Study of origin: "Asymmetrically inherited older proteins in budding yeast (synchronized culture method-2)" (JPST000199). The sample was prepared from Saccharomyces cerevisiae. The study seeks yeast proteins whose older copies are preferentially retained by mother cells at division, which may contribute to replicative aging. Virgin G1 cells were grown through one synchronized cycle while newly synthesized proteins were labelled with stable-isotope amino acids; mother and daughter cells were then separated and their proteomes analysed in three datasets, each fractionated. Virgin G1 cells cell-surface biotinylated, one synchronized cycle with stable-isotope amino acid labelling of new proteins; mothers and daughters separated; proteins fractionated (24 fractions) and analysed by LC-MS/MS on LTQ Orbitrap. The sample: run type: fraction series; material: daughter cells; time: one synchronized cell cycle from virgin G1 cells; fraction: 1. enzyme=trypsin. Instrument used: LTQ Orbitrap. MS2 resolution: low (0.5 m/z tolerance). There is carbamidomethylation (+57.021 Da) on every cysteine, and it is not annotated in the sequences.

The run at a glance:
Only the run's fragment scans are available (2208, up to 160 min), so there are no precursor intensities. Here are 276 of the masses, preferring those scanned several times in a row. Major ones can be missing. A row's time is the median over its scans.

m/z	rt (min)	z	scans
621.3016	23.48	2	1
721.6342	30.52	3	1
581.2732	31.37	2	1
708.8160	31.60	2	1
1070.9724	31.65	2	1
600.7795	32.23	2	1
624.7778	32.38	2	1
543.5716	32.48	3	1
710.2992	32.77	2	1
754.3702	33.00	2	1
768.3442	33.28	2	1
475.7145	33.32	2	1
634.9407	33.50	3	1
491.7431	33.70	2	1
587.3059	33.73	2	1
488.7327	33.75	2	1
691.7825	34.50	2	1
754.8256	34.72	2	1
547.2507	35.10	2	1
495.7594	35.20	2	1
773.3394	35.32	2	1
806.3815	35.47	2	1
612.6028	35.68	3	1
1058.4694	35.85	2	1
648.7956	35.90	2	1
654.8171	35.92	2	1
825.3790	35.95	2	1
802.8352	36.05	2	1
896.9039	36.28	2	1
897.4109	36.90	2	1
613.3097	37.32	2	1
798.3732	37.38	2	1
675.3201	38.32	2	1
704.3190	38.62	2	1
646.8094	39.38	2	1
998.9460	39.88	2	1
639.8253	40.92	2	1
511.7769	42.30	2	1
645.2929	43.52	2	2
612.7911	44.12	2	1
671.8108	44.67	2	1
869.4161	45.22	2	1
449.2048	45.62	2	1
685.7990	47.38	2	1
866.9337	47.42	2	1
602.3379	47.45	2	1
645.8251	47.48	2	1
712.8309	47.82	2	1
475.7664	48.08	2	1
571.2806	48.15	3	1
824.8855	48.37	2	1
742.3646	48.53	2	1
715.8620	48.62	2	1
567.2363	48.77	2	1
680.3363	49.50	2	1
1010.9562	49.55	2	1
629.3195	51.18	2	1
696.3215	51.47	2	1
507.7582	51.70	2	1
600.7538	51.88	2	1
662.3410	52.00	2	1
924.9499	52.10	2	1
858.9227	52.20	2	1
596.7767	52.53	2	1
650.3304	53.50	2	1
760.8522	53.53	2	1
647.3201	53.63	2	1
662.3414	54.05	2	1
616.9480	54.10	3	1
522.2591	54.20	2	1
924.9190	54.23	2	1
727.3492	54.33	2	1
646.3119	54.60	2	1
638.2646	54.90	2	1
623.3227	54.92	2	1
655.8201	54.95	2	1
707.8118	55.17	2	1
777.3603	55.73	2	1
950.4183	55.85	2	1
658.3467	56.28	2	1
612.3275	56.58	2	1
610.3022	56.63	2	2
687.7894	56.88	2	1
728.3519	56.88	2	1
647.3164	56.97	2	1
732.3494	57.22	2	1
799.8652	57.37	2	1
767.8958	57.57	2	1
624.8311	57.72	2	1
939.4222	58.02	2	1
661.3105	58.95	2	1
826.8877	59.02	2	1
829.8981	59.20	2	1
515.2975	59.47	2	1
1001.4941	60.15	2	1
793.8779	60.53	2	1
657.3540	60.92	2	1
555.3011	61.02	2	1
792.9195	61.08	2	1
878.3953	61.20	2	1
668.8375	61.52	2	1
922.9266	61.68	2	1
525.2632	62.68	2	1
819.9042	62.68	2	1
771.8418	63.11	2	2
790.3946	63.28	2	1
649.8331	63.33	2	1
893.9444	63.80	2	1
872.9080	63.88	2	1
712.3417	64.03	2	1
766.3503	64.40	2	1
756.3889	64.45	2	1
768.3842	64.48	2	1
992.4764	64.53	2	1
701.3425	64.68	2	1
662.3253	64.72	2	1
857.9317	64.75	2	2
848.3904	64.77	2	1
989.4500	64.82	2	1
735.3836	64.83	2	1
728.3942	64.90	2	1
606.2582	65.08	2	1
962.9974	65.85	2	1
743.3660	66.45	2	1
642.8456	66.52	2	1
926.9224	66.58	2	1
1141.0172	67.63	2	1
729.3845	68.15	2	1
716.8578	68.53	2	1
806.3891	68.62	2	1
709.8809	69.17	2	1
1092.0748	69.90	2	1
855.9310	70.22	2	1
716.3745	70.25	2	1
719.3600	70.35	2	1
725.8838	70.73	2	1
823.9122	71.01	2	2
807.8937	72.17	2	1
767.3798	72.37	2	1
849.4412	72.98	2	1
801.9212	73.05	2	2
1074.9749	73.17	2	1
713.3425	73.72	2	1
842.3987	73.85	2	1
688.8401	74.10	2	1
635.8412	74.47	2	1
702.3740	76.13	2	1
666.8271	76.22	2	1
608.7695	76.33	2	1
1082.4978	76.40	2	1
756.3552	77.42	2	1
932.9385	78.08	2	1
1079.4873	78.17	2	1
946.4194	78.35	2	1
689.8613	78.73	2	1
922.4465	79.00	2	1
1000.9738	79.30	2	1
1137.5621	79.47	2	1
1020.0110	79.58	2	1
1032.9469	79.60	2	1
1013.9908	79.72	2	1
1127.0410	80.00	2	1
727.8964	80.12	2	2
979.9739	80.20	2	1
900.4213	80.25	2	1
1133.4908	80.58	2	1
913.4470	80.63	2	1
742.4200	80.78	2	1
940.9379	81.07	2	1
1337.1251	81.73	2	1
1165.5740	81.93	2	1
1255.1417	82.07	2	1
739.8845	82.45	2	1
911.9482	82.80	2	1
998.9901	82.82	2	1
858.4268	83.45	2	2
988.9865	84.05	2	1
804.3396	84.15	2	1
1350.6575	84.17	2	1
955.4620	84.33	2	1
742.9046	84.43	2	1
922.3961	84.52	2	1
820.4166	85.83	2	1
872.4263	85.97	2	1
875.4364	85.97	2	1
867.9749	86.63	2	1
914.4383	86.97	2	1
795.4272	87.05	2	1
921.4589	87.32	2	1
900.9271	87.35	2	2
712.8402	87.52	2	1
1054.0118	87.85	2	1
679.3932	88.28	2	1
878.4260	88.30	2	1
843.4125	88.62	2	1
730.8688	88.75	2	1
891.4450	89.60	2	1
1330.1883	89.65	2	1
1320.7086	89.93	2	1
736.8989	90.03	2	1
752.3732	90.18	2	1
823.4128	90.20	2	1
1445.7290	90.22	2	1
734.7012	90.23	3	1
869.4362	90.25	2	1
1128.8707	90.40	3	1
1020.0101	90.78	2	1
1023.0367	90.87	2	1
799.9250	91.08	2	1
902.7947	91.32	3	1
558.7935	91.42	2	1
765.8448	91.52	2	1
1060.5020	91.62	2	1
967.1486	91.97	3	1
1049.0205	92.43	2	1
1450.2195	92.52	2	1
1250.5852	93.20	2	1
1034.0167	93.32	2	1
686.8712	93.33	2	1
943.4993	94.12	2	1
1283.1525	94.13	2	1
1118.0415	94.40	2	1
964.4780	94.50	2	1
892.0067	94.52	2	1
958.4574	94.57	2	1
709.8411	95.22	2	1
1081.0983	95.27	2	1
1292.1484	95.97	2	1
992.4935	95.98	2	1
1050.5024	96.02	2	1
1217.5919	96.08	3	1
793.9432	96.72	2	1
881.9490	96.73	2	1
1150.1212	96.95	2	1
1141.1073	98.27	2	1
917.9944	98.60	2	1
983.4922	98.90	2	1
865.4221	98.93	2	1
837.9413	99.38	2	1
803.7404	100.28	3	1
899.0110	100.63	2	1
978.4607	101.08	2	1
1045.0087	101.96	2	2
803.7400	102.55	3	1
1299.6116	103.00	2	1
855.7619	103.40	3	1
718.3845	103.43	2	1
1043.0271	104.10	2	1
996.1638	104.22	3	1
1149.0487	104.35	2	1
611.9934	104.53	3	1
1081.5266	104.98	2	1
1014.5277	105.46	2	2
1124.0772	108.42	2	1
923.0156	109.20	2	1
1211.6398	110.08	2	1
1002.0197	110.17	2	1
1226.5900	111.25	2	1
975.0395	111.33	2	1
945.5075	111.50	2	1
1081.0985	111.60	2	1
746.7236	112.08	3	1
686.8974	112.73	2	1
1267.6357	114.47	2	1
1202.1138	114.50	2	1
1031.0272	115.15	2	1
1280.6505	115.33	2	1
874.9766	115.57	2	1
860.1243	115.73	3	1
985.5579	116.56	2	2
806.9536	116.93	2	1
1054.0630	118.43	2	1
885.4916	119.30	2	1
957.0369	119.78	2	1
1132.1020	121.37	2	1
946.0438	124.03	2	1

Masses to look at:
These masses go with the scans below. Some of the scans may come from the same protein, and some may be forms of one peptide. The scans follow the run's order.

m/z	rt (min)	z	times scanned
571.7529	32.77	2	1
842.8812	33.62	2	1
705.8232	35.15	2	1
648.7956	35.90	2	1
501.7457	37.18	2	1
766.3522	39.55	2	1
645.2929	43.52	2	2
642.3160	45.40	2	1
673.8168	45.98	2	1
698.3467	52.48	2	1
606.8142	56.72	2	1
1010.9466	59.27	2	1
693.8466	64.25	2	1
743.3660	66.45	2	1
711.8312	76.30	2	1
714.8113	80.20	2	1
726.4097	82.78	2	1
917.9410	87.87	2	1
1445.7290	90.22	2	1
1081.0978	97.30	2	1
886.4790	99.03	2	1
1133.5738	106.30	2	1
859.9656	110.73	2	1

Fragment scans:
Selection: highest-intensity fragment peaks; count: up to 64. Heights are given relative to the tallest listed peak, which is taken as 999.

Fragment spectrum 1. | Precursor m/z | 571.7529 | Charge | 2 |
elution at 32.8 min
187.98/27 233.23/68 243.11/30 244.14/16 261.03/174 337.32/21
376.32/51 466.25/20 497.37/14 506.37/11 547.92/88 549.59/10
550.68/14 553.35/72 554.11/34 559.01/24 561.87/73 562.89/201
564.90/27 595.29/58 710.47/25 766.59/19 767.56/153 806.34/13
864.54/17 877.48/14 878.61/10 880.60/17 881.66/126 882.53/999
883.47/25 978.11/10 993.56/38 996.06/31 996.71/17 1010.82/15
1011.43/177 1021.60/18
Likeliest peptide: MEDGDEEALK[Label:13C(6)]
Match confidence: 0.99
From: Arginine--tRNA ligase, cytoplasmic (YDR341C, Q05506)
Peak identities: y3 = 337.32; y4 = 466.25; y5 = 595.29; y6 = 710.47; y7 = 767.56; y8 = 882.53; y9 = 1011.43; b2 = 261.03; b3 = 376.32; b5 = 547.92; y9-H2O = 993.56; b2-H2O = 243.11; a2 = 233.23; precursor-H2O^2 = 562.89; y8 M+1 = 883.47

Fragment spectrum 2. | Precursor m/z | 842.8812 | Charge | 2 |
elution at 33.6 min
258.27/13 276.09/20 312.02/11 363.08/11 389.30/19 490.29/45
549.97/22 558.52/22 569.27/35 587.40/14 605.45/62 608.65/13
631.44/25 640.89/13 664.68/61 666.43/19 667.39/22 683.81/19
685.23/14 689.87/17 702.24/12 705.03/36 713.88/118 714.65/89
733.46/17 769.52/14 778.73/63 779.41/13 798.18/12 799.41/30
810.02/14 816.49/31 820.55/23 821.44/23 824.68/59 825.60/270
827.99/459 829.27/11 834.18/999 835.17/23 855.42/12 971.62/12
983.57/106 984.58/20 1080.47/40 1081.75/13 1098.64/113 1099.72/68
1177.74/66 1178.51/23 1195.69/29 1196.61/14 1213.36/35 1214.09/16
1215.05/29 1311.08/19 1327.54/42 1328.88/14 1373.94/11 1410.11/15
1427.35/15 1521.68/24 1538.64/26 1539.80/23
Likeliest peptide: EEVNDDYSKDTIEK
Match confidence: 0.99
From: Citrate synthase, peroxisomal (CIT2, P08679)
Peak identities: y4 = 490.29; y5 = 605.45; y7 = 820.55; y8 = 983.57; y9 = 1098.64; y9^2 = 549.97; y11 = 1327.54; y12^2 = 713.88; b5-H2O = 569.27; b13-NH3 = 1521.68; precursor-H2O^2 = 834.18; y8 M+1 = 984.58; y9 M+1 = 1099.72

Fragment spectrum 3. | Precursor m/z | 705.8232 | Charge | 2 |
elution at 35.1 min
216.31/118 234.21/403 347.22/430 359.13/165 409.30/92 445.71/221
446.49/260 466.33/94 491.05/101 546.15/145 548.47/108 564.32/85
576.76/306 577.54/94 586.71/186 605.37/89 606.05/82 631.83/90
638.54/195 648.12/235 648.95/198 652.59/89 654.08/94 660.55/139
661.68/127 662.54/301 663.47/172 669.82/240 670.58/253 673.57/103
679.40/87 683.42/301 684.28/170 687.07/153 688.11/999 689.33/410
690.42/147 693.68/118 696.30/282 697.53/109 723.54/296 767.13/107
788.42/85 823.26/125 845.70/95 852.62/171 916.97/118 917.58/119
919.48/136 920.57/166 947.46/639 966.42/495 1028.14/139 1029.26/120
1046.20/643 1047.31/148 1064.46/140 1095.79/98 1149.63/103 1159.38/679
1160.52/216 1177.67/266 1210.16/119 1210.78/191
Likeliest peptide: EADENENYVISK
Match confidence: 0.99
From: Transcription factor TFIIIB component B'' (BDP1, P46678)
Peak identities: y2 = 234.21; y3 = 347.22; y4 = 446.49; y6 = 723.54; y7 = 852.62; y8 = 966.42; y9 = 1095.79; y9^2 = 548.47; y10 = 1210.78; y10^2 = 606.05; b6 = 688.11; b9 = 1064.46; b10 = 1177.67; y2-H2O = 216.31; b8-H2O = 947.46

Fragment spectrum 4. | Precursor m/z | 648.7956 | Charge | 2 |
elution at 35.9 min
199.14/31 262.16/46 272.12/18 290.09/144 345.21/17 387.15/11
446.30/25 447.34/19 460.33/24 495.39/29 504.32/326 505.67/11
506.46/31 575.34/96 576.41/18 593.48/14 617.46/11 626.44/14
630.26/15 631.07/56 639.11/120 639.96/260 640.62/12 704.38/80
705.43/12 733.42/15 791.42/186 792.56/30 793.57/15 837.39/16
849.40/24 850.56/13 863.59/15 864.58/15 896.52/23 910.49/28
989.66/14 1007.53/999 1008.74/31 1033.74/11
Likeliest peptide: M[Oxidation]TKSEQQADSR
Match confidence: 0.80
Peak identities: y2 = 262.16; b7 = 849.40; b4-H2O = 446.30; a9 = 1007.53; b5-H2O or y10^2 = 575.34; precursor-H2O^2 = 639.96; b7 M+1 = 850.56

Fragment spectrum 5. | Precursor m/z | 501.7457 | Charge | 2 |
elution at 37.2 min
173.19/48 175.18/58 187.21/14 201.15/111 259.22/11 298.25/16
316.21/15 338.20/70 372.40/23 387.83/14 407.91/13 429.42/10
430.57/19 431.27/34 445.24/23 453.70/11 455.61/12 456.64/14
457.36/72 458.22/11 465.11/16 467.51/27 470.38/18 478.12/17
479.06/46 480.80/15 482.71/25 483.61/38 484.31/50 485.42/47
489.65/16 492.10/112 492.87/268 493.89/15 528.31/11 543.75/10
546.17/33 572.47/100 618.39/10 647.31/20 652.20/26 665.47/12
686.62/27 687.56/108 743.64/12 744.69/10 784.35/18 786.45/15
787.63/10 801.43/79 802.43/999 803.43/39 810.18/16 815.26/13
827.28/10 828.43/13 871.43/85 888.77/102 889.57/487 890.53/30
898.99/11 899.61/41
Likeliest peptide: ISDDDLYR[Label:13C(6)]
Match confidence: 0.99
From: Cyclin CCL1 (CCL1, P37366)
Peak identities: y3 = 457.36; y4 = 572.47; y5 = 687.56; y6 = 802.43; y7 = 889.57; y7^2 = 445.24; b2 = 201.15; b4 = 431.27; b5 = 546.17; y7-H2O = 871.43; a2 = 173.19; precursor-H2O^2 = 492.87; y3 M+1 = 458.22; y6 M+1 = 803.43; y7 M+1 = 890.53

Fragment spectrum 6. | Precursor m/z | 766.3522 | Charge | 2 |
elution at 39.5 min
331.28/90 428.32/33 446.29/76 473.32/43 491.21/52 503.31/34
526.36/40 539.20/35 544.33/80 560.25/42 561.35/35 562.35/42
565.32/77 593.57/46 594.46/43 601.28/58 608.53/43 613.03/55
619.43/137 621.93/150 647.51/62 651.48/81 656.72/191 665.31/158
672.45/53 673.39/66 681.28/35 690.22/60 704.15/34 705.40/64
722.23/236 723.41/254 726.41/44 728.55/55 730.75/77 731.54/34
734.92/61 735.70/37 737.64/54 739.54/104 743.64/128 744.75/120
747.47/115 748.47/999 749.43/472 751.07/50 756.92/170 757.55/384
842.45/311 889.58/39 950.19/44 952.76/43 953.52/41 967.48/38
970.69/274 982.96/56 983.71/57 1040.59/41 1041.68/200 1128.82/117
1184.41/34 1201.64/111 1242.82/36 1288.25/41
Likeliest peptide: DSSNSAQNYLDSPK[Label:13C(6)]
Match confidence: 0.99
From: Glycerophosphocholine phosphodiesterase GDE1 (GDE1, Q02979)
Peak identities: y5 = 565.32; y6 = 728.55; y7 = 842.45; y8 = 970.69; y9 = 1041.68; y10 = 1128.82; y11 = 1242.82; y11^2 = 621.93; y12^2 = 665.31; b5 = 491.21; b6 = 562.35; b9 = 967.48; y8-H2O = 952.76; y12-H2O^2 = 656.72; b5-H2O = 473.32; b6-H2O = 544.33; b7-H2O = 672.45; b7-NH3 = 673.39; precursor-H2O^2 = 757.55

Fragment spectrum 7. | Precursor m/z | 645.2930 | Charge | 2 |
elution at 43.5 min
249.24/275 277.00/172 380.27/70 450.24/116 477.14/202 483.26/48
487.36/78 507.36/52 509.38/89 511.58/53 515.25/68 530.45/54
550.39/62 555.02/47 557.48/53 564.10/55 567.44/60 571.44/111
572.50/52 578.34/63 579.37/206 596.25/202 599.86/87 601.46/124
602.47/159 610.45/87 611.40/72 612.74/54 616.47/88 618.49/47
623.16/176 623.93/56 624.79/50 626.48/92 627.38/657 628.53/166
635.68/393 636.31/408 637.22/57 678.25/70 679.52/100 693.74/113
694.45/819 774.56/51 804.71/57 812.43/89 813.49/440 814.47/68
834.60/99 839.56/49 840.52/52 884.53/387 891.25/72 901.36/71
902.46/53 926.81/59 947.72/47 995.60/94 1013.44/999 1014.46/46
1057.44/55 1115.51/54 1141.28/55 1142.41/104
Likeliest peptide: YIEALDECDR[Label:13C(6)]
Match confidence: 0.98
From: Mitochondrial inner membrane i-AAA protease supercomplex subunit MGR3 (MGR3, Q04472)
Peak identities: y6 = 813.49; y7 = 884.53; y8 = 1013.44; y8^2 = 507.36; b2 = 277.00; b4 = 477.14; b7 = 834.60; y4-H2O = 567.44; y8-H2O = 995.60; a2 = 249.24; precursor-H2O^2 = 636.31; y6 M+1 = 814.47; y8 M+1 = 1014.46

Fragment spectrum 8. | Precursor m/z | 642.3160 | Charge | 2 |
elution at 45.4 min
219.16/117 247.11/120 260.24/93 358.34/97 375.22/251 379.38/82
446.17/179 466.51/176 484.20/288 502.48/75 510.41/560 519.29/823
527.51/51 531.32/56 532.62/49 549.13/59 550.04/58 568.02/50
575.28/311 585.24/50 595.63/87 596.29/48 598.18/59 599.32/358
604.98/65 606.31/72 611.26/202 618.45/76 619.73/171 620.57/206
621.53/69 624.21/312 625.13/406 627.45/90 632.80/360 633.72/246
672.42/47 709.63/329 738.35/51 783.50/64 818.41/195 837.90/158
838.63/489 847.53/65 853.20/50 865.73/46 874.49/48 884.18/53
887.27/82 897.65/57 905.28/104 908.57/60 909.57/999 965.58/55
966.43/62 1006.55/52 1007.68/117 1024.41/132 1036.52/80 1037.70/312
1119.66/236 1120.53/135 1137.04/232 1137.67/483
Likeliest peptide: DMQAENESLIK[Label:13C(6)]
Match confidence: 0.99
From: Intracellular protein transport protein USO1 (USO1, P25386)
Peak identities: y3 = 379.38; y4 = 466.51; y5 = 595.63; y6 = 709.63; y7 = 838.63; y8 = 909.57; y9 = 1037.70; y9^2 = 519.29; b2 = 247.11; b3 = 375.22; b4 = 446.17; b5 = 575.28; b7 = 818.41; b3-NH3 = 358.34; b6-NH3 = 672.42; a2 = 219.16

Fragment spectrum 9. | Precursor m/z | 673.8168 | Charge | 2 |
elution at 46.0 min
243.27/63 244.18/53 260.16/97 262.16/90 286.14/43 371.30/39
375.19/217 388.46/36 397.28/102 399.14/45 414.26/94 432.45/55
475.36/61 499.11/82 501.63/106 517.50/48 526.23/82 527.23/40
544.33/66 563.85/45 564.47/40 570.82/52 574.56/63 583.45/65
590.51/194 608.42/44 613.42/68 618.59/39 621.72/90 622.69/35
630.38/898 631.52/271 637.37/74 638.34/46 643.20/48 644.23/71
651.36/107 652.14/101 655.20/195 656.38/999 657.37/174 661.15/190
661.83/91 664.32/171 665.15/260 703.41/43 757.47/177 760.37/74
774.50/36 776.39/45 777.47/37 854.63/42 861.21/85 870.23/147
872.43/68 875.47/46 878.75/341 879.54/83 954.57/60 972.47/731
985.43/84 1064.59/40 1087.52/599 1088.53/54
Likeliest peptide: MQDPDGIDINTK
Match confidence: 0.99
From: Condensin complex subunit 3 (YCG1, Q06680)
Peak identities: y4 = 475.36; y5 = 590.51; y6 = 703.41; y7 = 760.37; y8 = 875.47; y9 = 972.47; y10 = 1087.52; y10^2 = 544.33; y11^2 = 608.42; b2 = 260.16; b3 = 375.19; b6 = 644.23; b7 = 757.47; b8 = 872.43; b9 = 985.43; y9-H2O = 954.57; b2-NH3 = 243.27; precursor-H2O^2 = 665.15; y10 M+1 = 1088.53

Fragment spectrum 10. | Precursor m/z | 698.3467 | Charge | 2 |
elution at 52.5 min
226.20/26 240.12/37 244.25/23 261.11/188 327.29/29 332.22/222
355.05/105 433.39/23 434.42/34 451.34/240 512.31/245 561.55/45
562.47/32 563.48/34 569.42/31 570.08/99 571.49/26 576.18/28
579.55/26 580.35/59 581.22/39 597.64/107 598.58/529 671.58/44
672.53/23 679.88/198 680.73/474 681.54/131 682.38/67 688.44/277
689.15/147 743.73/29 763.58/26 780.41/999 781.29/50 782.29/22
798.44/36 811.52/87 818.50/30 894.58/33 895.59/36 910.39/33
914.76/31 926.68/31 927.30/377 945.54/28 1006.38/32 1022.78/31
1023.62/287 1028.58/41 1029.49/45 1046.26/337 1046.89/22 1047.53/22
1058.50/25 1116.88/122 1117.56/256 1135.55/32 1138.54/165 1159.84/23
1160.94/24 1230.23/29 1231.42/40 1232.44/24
Likeliest peptide: EQDPDNVFLANK[Label:13C(6)]
Match confidence: 0.99
From: D-arabinono-1,4-lactone oxidase (ALO1, P54783)
Peak identities: y4 = 451.34; y5 = 598.58; y7 = 811.52; y8 = 926.68; y9 = 1023.62; y9^2 = 512.31; y10 = 1138.54; y10^2 = 570.08; b7 = 798.44; b8 = 945.54; b9 = 1058.50; y4-H2O = 433.39; y5-H2O = 580.35; b2-H2O = 240.12; b3-H2O = 355.05; b7-H2O = 780.41; precursor-H2O^2 = 689.15

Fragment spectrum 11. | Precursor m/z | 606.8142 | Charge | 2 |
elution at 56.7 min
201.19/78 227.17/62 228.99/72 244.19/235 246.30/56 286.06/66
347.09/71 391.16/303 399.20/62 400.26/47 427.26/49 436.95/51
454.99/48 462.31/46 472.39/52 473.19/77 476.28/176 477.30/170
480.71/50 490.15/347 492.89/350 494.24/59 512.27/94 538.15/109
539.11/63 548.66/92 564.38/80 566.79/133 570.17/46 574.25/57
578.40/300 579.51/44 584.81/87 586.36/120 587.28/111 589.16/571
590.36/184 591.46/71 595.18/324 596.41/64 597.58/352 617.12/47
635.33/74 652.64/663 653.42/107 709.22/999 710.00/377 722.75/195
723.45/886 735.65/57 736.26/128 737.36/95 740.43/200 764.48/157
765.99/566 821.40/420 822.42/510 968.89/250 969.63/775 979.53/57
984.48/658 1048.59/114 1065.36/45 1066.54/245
Likeliest peptide: DQFVLQDDVK[Label:13C(6)]
Match confidence: 0.35
Could also be: NEKHDLELSK, probability 0.05
The evidence is split between these peptides.
From: Eukaryotic translation initiation factor 3 subunit B (PRT1, P06103), if the peptide is right
Peak identities for the leading candidate: y6 = 723.45; y7 = 822.42; y8 = 969.63; b2 = 244.19; b3 = 391.16; b4 = 490.15; y8-H2O^2 = 476.28; b2-NH3 = 227.17; b4-H2O = 472.39; b4-NH3 = 473.19; b5-NH3 = 586.36; a4 = 462.31; precursor-H2O^2 = 597.58

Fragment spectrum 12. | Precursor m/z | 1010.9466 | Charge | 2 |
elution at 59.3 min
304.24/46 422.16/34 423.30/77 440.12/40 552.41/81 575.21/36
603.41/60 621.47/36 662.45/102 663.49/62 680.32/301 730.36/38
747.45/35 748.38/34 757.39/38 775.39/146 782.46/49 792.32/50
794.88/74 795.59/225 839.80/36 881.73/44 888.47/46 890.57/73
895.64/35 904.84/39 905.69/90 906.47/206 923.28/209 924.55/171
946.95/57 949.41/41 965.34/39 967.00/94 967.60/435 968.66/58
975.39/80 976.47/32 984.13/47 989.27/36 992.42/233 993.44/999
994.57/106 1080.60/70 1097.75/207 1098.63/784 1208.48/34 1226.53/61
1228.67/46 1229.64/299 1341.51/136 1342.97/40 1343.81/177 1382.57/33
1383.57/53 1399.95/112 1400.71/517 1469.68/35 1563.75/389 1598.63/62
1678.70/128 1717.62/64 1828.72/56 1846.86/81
Likeliest peptide: AGITDYGNMSSEDQELER[Label:13C(6)]
Match confidence: 0.99
From: Transcription elongation factor SPT6 (SPT6, P23615)
Peak identities: y3 = 423.30; y4 = 552.41; y5 = 680.32; y6 = 795.59; y7 = 924.55; y9 = 1098.63; y10 = 1229.64; y11 = 1343.81; y12 = 1400.71; y13 = 1563.75; y13^2 = 782.46; y14 = 1678.70; y15^2 = 890.57; y16^2 = 946.95; b6 = 621.47; b8 = 792.32; b9 = 923.28; b11 = 1097.75; b12 = 1226.53; b13 = 1341.51; b14 = 1469.68; b15 = 1598.63; y5-H2O = 662.45; y12-H2O = 1382.57; y12-NH3 = 1383.57; b5-H2O = 440.12; b6-H2O = 603.41; b8-NH3 = 775.39; b10-H2O = 992.42; b12-H2O = 1208.48; b9-NH3 or y7-H2O = 906.47; b10-NH3 or y8-H2O = 993.44

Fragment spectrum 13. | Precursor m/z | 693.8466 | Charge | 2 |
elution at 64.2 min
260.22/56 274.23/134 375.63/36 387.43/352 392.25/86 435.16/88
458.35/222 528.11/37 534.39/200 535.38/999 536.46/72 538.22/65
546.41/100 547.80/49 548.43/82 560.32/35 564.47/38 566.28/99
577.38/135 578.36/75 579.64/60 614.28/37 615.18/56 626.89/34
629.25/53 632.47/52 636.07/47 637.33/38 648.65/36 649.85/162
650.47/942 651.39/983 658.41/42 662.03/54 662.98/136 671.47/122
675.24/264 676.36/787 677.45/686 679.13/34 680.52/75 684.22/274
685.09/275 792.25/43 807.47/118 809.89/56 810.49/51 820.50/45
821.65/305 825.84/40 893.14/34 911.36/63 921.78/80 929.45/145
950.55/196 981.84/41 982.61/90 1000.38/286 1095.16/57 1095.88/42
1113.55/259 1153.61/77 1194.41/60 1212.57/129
Likeliest peptide: GTDYEEDLAIVR[Label:13C(6)]
Match confidence: 0.45
From: Sorting assembly machinery 37 kDa subunit (SAM37, P50110), if the peptide is right
Peak identities: y5 = 577.38; y7 = 821.65; y8 = 950.55; y9 = 1113.55; b3 = 274.23; b5 = 566.28; b7 = 810.49; b7-H2O = 792.25; a5 = 538.22; b5-H2O or y9-H2O^2 = 548.43; precursor-H2O^2 = 685.09

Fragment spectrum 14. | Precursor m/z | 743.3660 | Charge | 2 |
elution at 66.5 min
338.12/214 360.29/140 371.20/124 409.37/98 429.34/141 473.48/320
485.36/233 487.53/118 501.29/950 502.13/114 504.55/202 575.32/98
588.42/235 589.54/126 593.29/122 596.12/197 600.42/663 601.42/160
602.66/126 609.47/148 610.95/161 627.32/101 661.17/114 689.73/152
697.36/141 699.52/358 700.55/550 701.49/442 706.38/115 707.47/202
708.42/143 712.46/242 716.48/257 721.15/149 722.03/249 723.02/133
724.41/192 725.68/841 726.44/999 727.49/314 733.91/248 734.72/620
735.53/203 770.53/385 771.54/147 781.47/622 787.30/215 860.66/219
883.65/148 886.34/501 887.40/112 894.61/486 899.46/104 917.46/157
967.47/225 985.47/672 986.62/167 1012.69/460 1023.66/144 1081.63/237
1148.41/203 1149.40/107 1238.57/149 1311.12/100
Likeliest peptide: DTEQEIAVVYYR
Match confidence: 0.99
From: Glutathione synthetase GSH2 (GSH2, Q08220)
Peak identities: y3 = 501.29; y4 = 600.42; y5 = 699.52; y6 = 770.53; y7 = 883.65; y8 = 1012.69; b6 = 716.48; b7 = 787.30; b9 = 985.47; b9-H2O = 967.47; a5 = 575.32; precursor-H2O^2 = 734.72; y3 M+1 = 502.13; y4 M+1 = 601.42; y6 M+1 = 771.54; b9 M+1 = 986.62

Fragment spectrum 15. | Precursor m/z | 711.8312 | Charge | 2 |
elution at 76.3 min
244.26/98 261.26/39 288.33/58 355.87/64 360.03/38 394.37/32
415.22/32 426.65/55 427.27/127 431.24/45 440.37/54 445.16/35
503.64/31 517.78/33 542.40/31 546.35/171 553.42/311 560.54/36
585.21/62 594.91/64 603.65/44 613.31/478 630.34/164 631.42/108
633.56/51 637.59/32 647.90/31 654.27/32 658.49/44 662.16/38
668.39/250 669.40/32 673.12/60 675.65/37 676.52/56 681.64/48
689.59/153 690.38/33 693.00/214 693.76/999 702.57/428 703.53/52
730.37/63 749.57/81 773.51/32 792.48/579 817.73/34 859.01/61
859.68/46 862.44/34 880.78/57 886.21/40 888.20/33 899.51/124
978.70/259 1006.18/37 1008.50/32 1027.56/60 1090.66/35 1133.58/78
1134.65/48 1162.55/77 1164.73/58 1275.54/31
Likeliest peptide: EEDAWVFDAVNK
Match confidence: 0.99
From: Coenzyme A biosynthesis protein 3 (CAB3, P36076)
Peak identities: y2 = 261.26; y4 = 431.24; y5 = 546.35; y6 = 693.76; y7 = 792.48; y8 = 978.70; y10 = 1164.73; b4 = 445.16; b6 = 730.37; b10 = 1162.55; y2-NH3 = 244.26; b4-H2O = 427.27; b5-H2O = 613.31; precursor-H2O^2 = 702.57

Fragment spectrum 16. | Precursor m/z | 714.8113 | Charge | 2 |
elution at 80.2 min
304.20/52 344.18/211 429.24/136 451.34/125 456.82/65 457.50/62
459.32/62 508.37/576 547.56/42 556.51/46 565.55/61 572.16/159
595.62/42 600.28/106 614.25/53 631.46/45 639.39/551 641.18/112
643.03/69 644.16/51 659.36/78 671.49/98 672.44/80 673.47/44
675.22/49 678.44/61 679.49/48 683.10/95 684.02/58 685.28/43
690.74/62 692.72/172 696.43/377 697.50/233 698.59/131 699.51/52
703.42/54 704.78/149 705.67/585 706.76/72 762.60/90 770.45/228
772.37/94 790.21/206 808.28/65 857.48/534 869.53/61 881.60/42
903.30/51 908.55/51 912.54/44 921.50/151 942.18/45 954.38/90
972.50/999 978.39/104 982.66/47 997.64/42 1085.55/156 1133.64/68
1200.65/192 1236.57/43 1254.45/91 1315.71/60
Likeliest peptide: IDDIDSMMGFER
Match confidence: 0.99
From: DNA polymerase epsilon catalytic subunit A (POL2, P21951)
Peak identities: y2 = 304.20; y3 = 451.34; y4 = 508.37; y5 = 639.39; y6 = 770.45; y7 = 857.48; y8 = 972.50; y9 = 1085.55; y10 = 1200.65; y11 = 1315.71; b3 = 344.18; b6 = 659.36; b8 = 921.50; b9 = 978.39; b7-H2O = 772.37; b11-H2O = 1236.57; a6 = 631.46; y7^2 or a4 = 429.24; precursor-H2O^2 = 705.67

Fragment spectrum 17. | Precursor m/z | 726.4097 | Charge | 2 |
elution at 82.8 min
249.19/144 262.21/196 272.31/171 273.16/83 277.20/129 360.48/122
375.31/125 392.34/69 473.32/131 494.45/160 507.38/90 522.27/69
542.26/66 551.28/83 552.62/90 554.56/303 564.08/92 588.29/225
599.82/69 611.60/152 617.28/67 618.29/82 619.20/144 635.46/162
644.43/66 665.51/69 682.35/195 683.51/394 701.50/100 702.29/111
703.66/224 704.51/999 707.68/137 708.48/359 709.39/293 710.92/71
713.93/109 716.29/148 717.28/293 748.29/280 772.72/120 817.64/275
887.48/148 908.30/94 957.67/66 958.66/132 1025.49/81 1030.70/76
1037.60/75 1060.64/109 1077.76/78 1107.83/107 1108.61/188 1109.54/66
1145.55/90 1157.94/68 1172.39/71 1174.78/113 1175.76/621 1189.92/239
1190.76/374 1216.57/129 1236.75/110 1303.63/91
Likeliest peptide: YIDDQIPILIDK[Label:13C(6)]
Match confidence: 0.99
From: GPI ethanolamine phosphate transferase 1 (MCD4, P36051)
Peak identities: y4 = 494.45; y6 = 704.51; y7 = 817.64; y8^2 = 473.32; y9 = 1060.64; y10 = 1175.76; b2 = 277.20; b3 = 392.34; b4 = 507.38; b5 = 635.46; b6 = 748.29; b8 = 958.66; b5-H2O = 617.28; b5-NH3 = 618.29; a2 = 249.19

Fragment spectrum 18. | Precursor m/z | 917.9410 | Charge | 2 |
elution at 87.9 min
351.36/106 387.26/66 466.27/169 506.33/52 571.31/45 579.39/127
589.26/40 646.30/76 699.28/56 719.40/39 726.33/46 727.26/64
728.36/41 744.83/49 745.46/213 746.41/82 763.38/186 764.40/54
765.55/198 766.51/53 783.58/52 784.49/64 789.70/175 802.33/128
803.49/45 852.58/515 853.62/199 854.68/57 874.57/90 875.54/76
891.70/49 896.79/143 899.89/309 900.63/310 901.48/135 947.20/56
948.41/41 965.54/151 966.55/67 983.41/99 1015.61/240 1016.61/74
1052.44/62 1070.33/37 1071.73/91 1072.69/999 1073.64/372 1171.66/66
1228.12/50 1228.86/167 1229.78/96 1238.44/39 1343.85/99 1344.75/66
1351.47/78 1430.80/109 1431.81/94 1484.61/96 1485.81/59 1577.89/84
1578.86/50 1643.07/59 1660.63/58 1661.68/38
Likeliest peptide: EQFSDGVGYSWIDGLR[Label:13C(6)]
Match confidence: 0.99
From: Asparagine synthetase [glutamine-hydrolyzing] 2 (ASN2, P49090)
Peak identities: y3 = 351.36; y4 = 466.27; y5 = 579.39; y6 = 765.55; y7 = 852.58; y8 = 1015.61; y9 = 1072.69; y10 = 1171.66; y11 = 1228.86; y12 = 1343.85; y13 = 1430.80; y14 = 1577.89; y14^2 = 789.70; b7 = 763.38; b9 = 983.41; b13 = 1484.61; b3-H2O = 387.26; b5-H2O = 589.26; b6-H2O = 646.30; b7-H2O = 745.46; b8-H2O = 802.33; b9-H2O = 965.54; b10-H2O = 1052.44; b7 M+1 = 764.40; y6 M+1 = 766.51; y8 M+1 = 1016.61; y9 M+1 = 1073.64; y11 M+1 = 1229.78; y12 M+1 = 1344.75; y13 M+1 = 1431.81; b13 M+1 = 1485.81; y14 M+1 = 1578.86

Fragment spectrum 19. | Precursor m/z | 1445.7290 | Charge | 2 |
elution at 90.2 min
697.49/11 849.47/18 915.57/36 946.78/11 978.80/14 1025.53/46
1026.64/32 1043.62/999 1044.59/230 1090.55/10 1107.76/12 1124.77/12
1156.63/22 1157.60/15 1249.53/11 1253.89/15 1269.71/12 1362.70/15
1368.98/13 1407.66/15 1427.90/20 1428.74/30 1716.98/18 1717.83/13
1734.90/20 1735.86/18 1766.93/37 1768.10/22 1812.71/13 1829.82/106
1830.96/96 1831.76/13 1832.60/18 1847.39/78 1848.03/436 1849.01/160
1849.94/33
Likeliest peptide: EGVVTPINWQPADDVIIPPSVSNDEAK
Match confidence: 0.90
From: Peroxiredoxin PRX1, mitochondrial (PRX1, P34227)
Peak identities: y8 = 849.47; y10 = 1043.62; y11 = 1156.63; y12 = 1269.71; y17 = 1766.93; b16 = 1734.90; b17 = 1848.03; y10-H2O = 1025.53; b17-H2O = 1829.82; y10-H2O M+1 = 1026.64; y10 M+1 = 1044.59; y11 M+1 = 1157.60; b16 M+1 = 1735.86; y17 M+1 = 1768.10; b17 M+1 = 1849.01

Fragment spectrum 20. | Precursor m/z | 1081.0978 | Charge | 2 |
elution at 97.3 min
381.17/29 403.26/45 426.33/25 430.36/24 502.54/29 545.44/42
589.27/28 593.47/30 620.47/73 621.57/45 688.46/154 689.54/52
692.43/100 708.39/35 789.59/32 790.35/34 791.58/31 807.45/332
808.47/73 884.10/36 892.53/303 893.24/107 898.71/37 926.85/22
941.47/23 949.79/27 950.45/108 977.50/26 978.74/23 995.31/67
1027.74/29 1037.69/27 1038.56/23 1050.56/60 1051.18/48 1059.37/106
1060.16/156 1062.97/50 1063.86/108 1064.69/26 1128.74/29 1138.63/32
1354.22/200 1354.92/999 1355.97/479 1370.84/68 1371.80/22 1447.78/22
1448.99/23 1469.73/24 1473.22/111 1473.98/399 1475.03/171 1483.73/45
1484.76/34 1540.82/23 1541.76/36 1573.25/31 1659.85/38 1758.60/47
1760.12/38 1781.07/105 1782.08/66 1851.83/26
Likeliest peptide: unassigned

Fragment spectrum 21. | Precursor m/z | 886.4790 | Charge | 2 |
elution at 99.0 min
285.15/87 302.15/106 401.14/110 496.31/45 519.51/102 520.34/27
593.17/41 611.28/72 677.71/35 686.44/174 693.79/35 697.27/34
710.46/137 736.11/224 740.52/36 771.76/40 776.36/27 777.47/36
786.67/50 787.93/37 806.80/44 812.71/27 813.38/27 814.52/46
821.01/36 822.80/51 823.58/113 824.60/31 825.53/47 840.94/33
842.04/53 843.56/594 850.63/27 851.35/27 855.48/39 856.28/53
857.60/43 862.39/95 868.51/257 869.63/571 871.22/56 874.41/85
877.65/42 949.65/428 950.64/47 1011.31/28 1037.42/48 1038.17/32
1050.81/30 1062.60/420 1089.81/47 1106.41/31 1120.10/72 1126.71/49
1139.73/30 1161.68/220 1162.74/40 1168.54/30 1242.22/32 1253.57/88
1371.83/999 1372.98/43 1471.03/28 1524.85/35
Likeliest peptide: WDVPIVISDIDGTITK
Match confidence: 0.99
From: Phosphatidic acid phosphohydrolase 1 (PAH1, P32567)
Peak identities: y5 = 519.51; y8 = 862.39; y9 = 949.65; y10 = 1062.60; y11 = 1161.68; y13 = 1371.83; y13^2 = 686.44; y14 = 1471.03; y14^2 = 736.11; b2 = 302.15; b3 = 401.14; b5 = 611.28; b6 = 710.46; b7 = 823.58; b11 = 1253.57; b14 = 1524.85; b2-NH3 = 285.15; precursor-H2O^2 = 877.65; y5 M+1 = 520.34; b7 M+1 = 824.60; y9 M+1 = 950.64; y11 M+1 = 1162.74; y13 M+1 = 1372.98

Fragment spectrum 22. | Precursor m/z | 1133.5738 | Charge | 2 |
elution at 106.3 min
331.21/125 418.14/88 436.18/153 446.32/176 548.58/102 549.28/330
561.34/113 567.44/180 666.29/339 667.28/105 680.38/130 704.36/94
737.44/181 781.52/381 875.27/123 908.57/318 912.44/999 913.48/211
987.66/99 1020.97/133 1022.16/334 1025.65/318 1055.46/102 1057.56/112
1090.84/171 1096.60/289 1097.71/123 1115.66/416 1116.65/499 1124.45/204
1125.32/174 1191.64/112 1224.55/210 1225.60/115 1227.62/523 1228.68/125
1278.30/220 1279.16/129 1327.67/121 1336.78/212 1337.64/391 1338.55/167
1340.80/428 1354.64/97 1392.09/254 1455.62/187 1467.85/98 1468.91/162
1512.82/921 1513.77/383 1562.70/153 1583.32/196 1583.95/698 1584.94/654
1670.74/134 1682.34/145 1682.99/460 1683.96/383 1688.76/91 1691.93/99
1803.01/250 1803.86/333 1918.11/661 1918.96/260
Likeliest peptide: unassigned

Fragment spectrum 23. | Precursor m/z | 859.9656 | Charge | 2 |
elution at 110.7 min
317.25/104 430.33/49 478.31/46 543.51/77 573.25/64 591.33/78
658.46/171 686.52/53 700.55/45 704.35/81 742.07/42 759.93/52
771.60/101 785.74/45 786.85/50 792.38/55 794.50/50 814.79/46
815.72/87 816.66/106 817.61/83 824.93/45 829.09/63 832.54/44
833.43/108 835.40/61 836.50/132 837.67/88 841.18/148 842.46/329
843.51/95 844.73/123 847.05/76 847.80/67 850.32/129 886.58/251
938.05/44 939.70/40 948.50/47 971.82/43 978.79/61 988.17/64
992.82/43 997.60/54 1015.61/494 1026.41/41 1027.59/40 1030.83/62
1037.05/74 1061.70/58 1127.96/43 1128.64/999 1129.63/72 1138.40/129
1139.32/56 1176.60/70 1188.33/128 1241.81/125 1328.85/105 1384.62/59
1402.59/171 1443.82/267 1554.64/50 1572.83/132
Likeliest peptide: FQDSILEDLDLLGIK
Match confidence: 0.99
From: Glutamate--tRNA ligase, cytoplasmic (GUS1, P46655)
Peak identities: y3 = 317.25; y4 = 430.33; y5 = 543.51; y6 = 658.46; y7 = 771.60; y8 = 886.58; y9 = 1015.61; y10 = 1128.64; y11 = 1241.81; y12 = 1328.85; y13 = 1443.82; b4 = 478.31; b5 = 591.33; b6 = 704.35; b7 = 833.43; b8 = 948.50; b10 = 1176.60; b12 = 1402.59; b14 = 1572.83; y9-H2O = 997.60; b5-H2O = 573.25; b6-H2O = 686.52; y10 M+1 = 1129.63

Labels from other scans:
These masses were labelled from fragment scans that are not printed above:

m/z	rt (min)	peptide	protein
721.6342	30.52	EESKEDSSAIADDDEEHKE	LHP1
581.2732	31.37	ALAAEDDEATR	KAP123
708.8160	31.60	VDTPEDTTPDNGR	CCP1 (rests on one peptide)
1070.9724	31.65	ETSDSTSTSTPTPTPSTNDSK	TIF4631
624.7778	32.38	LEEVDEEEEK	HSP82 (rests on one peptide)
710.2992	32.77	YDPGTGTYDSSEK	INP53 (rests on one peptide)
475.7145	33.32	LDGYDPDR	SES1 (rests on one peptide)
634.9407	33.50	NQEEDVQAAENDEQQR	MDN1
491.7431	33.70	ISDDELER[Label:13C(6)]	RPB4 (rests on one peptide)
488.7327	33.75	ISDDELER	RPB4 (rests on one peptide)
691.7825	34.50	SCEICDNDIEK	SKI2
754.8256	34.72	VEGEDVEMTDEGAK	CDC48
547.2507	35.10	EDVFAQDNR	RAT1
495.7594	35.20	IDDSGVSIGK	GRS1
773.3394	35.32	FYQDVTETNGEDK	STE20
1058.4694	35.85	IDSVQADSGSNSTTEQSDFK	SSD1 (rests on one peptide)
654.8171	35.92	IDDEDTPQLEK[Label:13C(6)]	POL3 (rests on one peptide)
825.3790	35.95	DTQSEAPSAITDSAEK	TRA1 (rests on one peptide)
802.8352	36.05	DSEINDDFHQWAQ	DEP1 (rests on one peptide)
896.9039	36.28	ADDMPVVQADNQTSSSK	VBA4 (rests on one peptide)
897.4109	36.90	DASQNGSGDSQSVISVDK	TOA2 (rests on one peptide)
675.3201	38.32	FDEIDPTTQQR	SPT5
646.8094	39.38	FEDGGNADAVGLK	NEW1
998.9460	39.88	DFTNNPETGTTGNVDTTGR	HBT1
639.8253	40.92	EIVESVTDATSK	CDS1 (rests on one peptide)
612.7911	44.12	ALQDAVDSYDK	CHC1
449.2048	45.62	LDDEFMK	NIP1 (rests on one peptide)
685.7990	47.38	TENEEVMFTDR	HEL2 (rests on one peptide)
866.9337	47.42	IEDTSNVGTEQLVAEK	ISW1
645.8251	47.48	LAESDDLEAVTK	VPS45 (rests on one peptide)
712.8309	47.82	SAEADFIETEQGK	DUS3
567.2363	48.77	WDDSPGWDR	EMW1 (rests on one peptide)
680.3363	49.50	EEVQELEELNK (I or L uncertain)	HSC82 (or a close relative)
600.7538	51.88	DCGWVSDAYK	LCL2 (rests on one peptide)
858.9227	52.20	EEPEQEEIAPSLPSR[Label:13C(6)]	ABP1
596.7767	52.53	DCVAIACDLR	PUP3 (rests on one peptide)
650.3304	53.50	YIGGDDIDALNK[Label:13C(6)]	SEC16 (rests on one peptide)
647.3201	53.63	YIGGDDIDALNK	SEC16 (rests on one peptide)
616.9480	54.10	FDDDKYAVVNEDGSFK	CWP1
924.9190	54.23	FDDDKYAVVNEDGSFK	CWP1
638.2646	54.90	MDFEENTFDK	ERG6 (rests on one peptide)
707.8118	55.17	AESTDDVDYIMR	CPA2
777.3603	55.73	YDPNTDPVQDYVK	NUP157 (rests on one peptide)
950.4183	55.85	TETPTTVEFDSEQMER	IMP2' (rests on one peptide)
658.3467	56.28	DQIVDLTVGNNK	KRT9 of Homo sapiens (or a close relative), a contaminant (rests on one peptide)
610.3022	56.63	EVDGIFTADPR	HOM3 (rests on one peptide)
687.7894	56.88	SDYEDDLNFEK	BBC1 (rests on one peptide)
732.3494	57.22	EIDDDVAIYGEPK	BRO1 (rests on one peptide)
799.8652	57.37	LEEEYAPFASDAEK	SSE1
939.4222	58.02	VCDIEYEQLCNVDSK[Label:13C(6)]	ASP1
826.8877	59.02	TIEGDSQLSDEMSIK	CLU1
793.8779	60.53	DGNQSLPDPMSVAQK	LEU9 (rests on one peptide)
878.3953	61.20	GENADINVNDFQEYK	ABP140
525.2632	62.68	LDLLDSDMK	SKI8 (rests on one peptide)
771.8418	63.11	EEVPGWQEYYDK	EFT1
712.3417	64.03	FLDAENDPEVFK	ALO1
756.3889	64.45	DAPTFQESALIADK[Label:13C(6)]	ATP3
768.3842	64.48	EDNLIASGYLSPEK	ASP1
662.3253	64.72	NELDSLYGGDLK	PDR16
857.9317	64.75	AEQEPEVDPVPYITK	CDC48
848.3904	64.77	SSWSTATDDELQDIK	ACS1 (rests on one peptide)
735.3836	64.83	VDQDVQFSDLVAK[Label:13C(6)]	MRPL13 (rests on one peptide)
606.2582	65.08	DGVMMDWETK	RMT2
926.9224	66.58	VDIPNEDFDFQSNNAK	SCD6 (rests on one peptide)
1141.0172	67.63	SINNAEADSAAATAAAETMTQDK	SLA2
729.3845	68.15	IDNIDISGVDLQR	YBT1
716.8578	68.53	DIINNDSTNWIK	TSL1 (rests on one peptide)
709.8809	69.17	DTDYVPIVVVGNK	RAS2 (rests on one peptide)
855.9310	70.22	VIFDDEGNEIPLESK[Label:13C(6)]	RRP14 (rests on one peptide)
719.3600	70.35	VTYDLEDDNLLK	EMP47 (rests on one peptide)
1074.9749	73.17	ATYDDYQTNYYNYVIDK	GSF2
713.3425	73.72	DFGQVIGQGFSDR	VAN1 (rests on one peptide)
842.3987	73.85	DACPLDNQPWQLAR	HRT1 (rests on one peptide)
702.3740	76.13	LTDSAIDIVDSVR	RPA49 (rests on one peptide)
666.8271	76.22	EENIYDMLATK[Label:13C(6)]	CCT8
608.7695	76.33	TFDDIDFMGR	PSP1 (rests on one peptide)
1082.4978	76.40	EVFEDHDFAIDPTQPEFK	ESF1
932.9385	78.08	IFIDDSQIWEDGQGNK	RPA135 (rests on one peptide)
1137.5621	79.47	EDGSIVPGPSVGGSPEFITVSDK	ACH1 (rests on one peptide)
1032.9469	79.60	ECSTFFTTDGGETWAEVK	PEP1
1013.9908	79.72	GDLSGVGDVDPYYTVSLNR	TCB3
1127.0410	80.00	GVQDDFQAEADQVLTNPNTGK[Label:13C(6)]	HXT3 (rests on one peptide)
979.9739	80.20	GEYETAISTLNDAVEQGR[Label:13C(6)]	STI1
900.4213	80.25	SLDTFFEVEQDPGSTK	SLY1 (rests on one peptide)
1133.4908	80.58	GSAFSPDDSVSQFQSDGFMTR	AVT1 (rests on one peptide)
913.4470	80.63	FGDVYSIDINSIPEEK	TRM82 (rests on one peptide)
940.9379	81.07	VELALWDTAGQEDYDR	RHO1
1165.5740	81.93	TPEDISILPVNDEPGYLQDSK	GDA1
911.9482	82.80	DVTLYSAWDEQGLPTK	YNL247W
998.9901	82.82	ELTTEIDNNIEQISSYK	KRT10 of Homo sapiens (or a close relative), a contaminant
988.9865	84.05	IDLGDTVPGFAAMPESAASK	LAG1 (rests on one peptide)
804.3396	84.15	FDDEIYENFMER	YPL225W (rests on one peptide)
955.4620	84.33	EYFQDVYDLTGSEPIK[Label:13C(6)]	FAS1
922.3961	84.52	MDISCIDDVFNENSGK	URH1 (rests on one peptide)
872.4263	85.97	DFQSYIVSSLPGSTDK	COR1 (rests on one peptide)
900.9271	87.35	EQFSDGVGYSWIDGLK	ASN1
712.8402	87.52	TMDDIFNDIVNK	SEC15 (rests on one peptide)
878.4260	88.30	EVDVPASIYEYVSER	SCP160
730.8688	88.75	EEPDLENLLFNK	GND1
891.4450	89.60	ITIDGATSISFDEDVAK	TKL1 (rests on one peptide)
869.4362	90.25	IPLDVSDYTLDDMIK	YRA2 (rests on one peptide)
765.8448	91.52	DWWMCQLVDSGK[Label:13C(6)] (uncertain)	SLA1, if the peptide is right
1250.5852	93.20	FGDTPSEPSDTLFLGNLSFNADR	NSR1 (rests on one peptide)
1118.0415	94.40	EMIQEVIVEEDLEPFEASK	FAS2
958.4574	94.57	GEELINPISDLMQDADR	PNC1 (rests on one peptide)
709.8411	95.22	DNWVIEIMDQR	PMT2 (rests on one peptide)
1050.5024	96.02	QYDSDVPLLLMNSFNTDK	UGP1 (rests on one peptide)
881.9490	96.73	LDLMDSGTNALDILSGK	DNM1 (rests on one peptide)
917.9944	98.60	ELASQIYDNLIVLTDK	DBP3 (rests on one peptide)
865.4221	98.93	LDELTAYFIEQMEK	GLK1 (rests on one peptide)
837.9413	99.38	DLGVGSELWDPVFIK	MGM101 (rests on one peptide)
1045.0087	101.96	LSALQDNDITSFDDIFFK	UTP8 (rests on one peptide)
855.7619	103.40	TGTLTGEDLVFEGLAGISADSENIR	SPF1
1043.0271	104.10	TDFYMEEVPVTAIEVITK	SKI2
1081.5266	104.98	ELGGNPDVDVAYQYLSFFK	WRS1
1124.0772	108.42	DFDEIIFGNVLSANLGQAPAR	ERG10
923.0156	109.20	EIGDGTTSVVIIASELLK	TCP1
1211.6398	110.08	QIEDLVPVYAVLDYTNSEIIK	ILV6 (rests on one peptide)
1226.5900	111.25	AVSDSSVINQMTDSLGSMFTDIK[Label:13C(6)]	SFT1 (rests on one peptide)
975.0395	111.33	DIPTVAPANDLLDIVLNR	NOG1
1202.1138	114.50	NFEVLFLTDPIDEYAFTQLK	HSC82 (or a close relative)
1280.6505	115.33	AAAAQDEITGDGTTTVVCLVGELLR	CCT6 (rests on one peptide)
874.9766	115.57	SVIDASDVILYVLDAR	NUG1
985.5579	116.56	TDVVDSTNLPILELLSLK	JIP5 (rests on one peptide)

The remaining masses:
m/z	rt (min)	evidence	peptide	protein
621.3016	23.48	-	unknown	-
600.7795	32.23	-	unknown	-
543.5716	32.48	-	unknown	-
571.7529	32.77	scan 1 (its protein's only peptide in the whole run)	MEDGDEEALK[Label:13C(6)]	YDR341C (rests on one peptide)
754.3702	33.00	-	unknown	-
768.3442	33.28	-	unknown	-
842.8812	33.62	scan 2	EEVNDDYSKDTIEK	CIT2
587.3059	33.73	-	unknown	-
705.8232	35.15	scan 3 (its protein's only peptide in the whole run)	EADENENYVISK	BDP1 (rests on one peptide)
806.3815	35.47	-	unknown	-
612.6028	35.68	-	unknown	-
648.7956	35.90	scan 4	M[Oxidation]TKSEQQADSR (uncertain)	-
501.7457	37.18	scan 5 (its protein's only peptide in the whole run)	ISDDDLYR[Label:13C(6)]	CCL1 (rests on one peptide)
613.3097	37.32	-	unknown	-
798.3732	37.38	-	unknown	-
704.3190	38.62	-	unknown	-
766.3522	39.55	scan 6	DSSNSAQNYLDSPK[Label:13C(6)]	GDE1
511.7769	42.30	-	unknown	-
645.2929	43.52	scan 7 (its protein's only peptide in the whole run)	YIEALDECDR[Label:13C(6)]	MGR3 (rests on one peptide)
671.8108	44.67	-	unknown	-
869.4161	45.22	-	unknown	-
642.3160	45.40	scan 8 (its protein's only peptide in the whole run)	DMQAENESLIK[Label:13C(6)]	USO1 (rests on one peptide)
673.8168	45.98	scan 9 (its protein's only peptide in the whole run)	MQDPDGIDINTK	YCG1 (rests on one peptide)
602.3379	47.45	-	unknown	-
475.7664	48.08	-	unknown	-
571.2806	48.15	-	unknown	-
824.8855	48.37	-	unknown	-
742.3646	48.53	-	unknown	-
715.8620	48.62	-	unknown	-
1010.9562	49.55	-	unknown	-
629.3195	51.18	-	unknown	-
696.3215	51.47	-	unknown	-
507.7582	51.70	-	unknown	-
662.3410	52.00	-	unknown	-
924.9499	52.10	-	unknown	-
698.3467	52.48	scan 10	EQDPDNVFLANK[Label:13C(6)]	ALO1
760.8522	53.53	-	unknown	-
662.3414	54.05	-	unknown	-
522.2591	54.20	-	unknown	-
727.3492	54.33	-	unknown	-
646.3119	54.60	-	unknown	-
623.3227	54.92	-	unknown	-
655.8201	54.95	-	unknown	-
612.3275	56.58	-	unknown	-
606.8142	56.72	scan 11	DQFVLQDDVK[Label:13C(6)] (only a guess)	PRT1, if the peptide is right
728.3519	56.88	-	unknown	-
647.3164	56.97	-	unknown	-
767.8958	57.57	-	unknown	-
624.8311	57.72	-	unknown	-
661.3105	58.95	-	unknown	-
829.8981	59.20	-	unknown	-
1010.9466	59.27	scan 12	AGITDYGNMSSEDQELER[Label:13C(6)]	SPT6
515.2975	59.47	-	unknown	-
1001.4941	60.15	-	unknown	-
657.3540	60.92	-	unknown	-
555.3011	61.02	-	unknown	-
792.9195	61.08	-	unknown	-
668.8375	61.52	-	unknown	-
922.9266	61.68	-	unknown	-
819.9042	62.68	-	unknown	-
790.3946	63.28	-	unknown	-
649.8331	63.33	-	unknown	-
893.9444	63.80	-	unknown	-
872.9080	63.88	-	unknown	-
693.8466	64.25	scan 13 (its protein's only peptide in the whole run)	GTDYEEDLAIVR[Label:13C(6)] (only a guess)	SAM37, if the peptide is right (rests on one peptide)
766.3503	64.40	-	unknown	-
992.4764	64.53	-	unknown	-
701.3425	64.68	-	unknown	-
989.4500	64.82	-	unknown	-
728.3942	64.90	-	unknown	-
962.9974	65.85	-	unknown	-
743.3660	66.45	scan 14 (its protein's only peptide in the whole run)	DTEQEIAVVYYR	GSH2 (rests on one peptide)
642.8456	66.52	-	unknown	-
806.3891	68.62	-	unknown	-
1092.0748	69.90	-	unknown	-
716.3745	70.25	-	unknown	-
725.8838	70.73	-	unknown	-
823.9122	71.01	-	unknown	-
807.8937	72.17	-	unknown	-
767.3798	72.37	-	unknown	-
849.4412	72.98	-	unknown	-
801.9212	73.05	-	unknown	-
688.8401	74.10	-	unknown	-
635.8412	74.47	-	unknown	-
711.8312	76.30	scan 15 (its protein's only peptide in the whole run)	EEDAWVFDAVNK	CAB3 (rests on one peptide)
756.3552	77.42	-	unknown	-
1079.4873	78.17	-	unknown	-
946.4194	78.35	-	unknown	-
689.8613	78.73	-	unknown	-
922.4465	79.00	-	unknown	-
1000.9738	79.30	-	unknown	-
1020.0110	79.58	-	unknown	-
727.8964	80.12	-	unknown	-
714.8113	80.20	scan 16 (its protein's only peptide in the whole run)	IDDIDSMMGFER	POL2 (rests on one peptide)
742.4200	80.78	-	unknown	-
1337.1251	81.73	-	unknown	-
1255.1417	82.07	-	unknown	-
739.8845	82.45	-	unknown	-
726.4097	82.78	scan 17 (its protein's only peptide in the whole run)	YIDDQIPILIDK[Label:13C(6)]	MCD4 (rests on one peptide)
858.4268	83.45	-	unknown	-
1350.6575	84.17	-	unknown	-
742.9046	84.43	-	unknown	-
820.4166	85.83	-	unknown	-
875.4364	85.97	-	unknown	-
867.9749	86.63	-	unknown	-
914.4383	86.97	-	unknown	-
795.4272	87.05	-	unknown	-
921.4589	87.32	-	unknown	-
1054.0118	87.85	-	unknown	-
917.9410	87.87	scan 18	EQFSDGVGYSWIDGLR[Label:13C(6)]	ASN2
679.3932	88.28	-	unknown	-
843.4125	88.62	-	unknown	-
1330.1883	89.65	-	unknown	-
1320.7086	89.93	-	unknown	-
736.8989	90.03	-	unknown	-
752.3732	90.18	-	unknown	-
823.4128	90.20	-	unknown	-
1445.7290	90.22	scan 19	EGVVTPINWQPADDVIIPPSVSNDEAK	PRX1
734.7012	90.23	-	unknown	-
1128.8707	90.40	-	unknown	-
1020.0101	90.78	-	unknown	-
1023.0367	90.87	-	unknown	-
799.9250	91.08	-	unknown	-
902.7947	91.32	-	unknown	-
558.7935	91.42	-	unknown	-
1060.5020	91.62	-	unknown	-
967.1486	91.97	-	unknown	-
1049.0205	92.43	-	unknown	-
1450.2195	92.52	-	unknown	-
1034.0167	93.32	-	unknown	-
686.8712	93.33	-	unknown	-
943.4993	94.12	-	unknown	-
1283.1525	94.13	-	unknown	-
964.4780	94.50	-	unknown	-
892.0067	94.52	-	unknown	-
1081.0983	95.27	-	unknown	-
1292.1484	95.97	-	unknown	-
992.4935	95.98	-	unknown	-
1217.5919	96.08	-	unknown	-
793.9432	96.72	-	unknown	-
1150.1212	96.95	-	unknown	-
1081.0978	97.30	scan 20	unknown	-
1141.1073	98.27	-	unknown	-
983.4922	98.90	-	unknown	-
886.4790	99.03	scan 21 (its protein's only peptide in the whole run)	WDVPIVISDIDGTITK	PAH1 (rests on one peptide)
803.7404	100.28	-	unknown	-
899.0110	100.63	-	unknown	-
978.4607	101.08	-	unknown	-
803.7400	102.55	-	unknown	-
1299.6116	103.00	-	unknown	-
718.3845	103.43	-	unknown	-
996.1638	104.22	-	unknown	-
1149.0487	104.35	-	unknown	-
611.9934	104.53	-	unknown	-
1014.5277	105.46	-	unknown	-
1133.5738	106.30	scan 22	unknown	-
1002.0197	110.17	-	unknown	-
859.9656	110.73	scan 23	FQDSILEDLDLLGIK	GUS1
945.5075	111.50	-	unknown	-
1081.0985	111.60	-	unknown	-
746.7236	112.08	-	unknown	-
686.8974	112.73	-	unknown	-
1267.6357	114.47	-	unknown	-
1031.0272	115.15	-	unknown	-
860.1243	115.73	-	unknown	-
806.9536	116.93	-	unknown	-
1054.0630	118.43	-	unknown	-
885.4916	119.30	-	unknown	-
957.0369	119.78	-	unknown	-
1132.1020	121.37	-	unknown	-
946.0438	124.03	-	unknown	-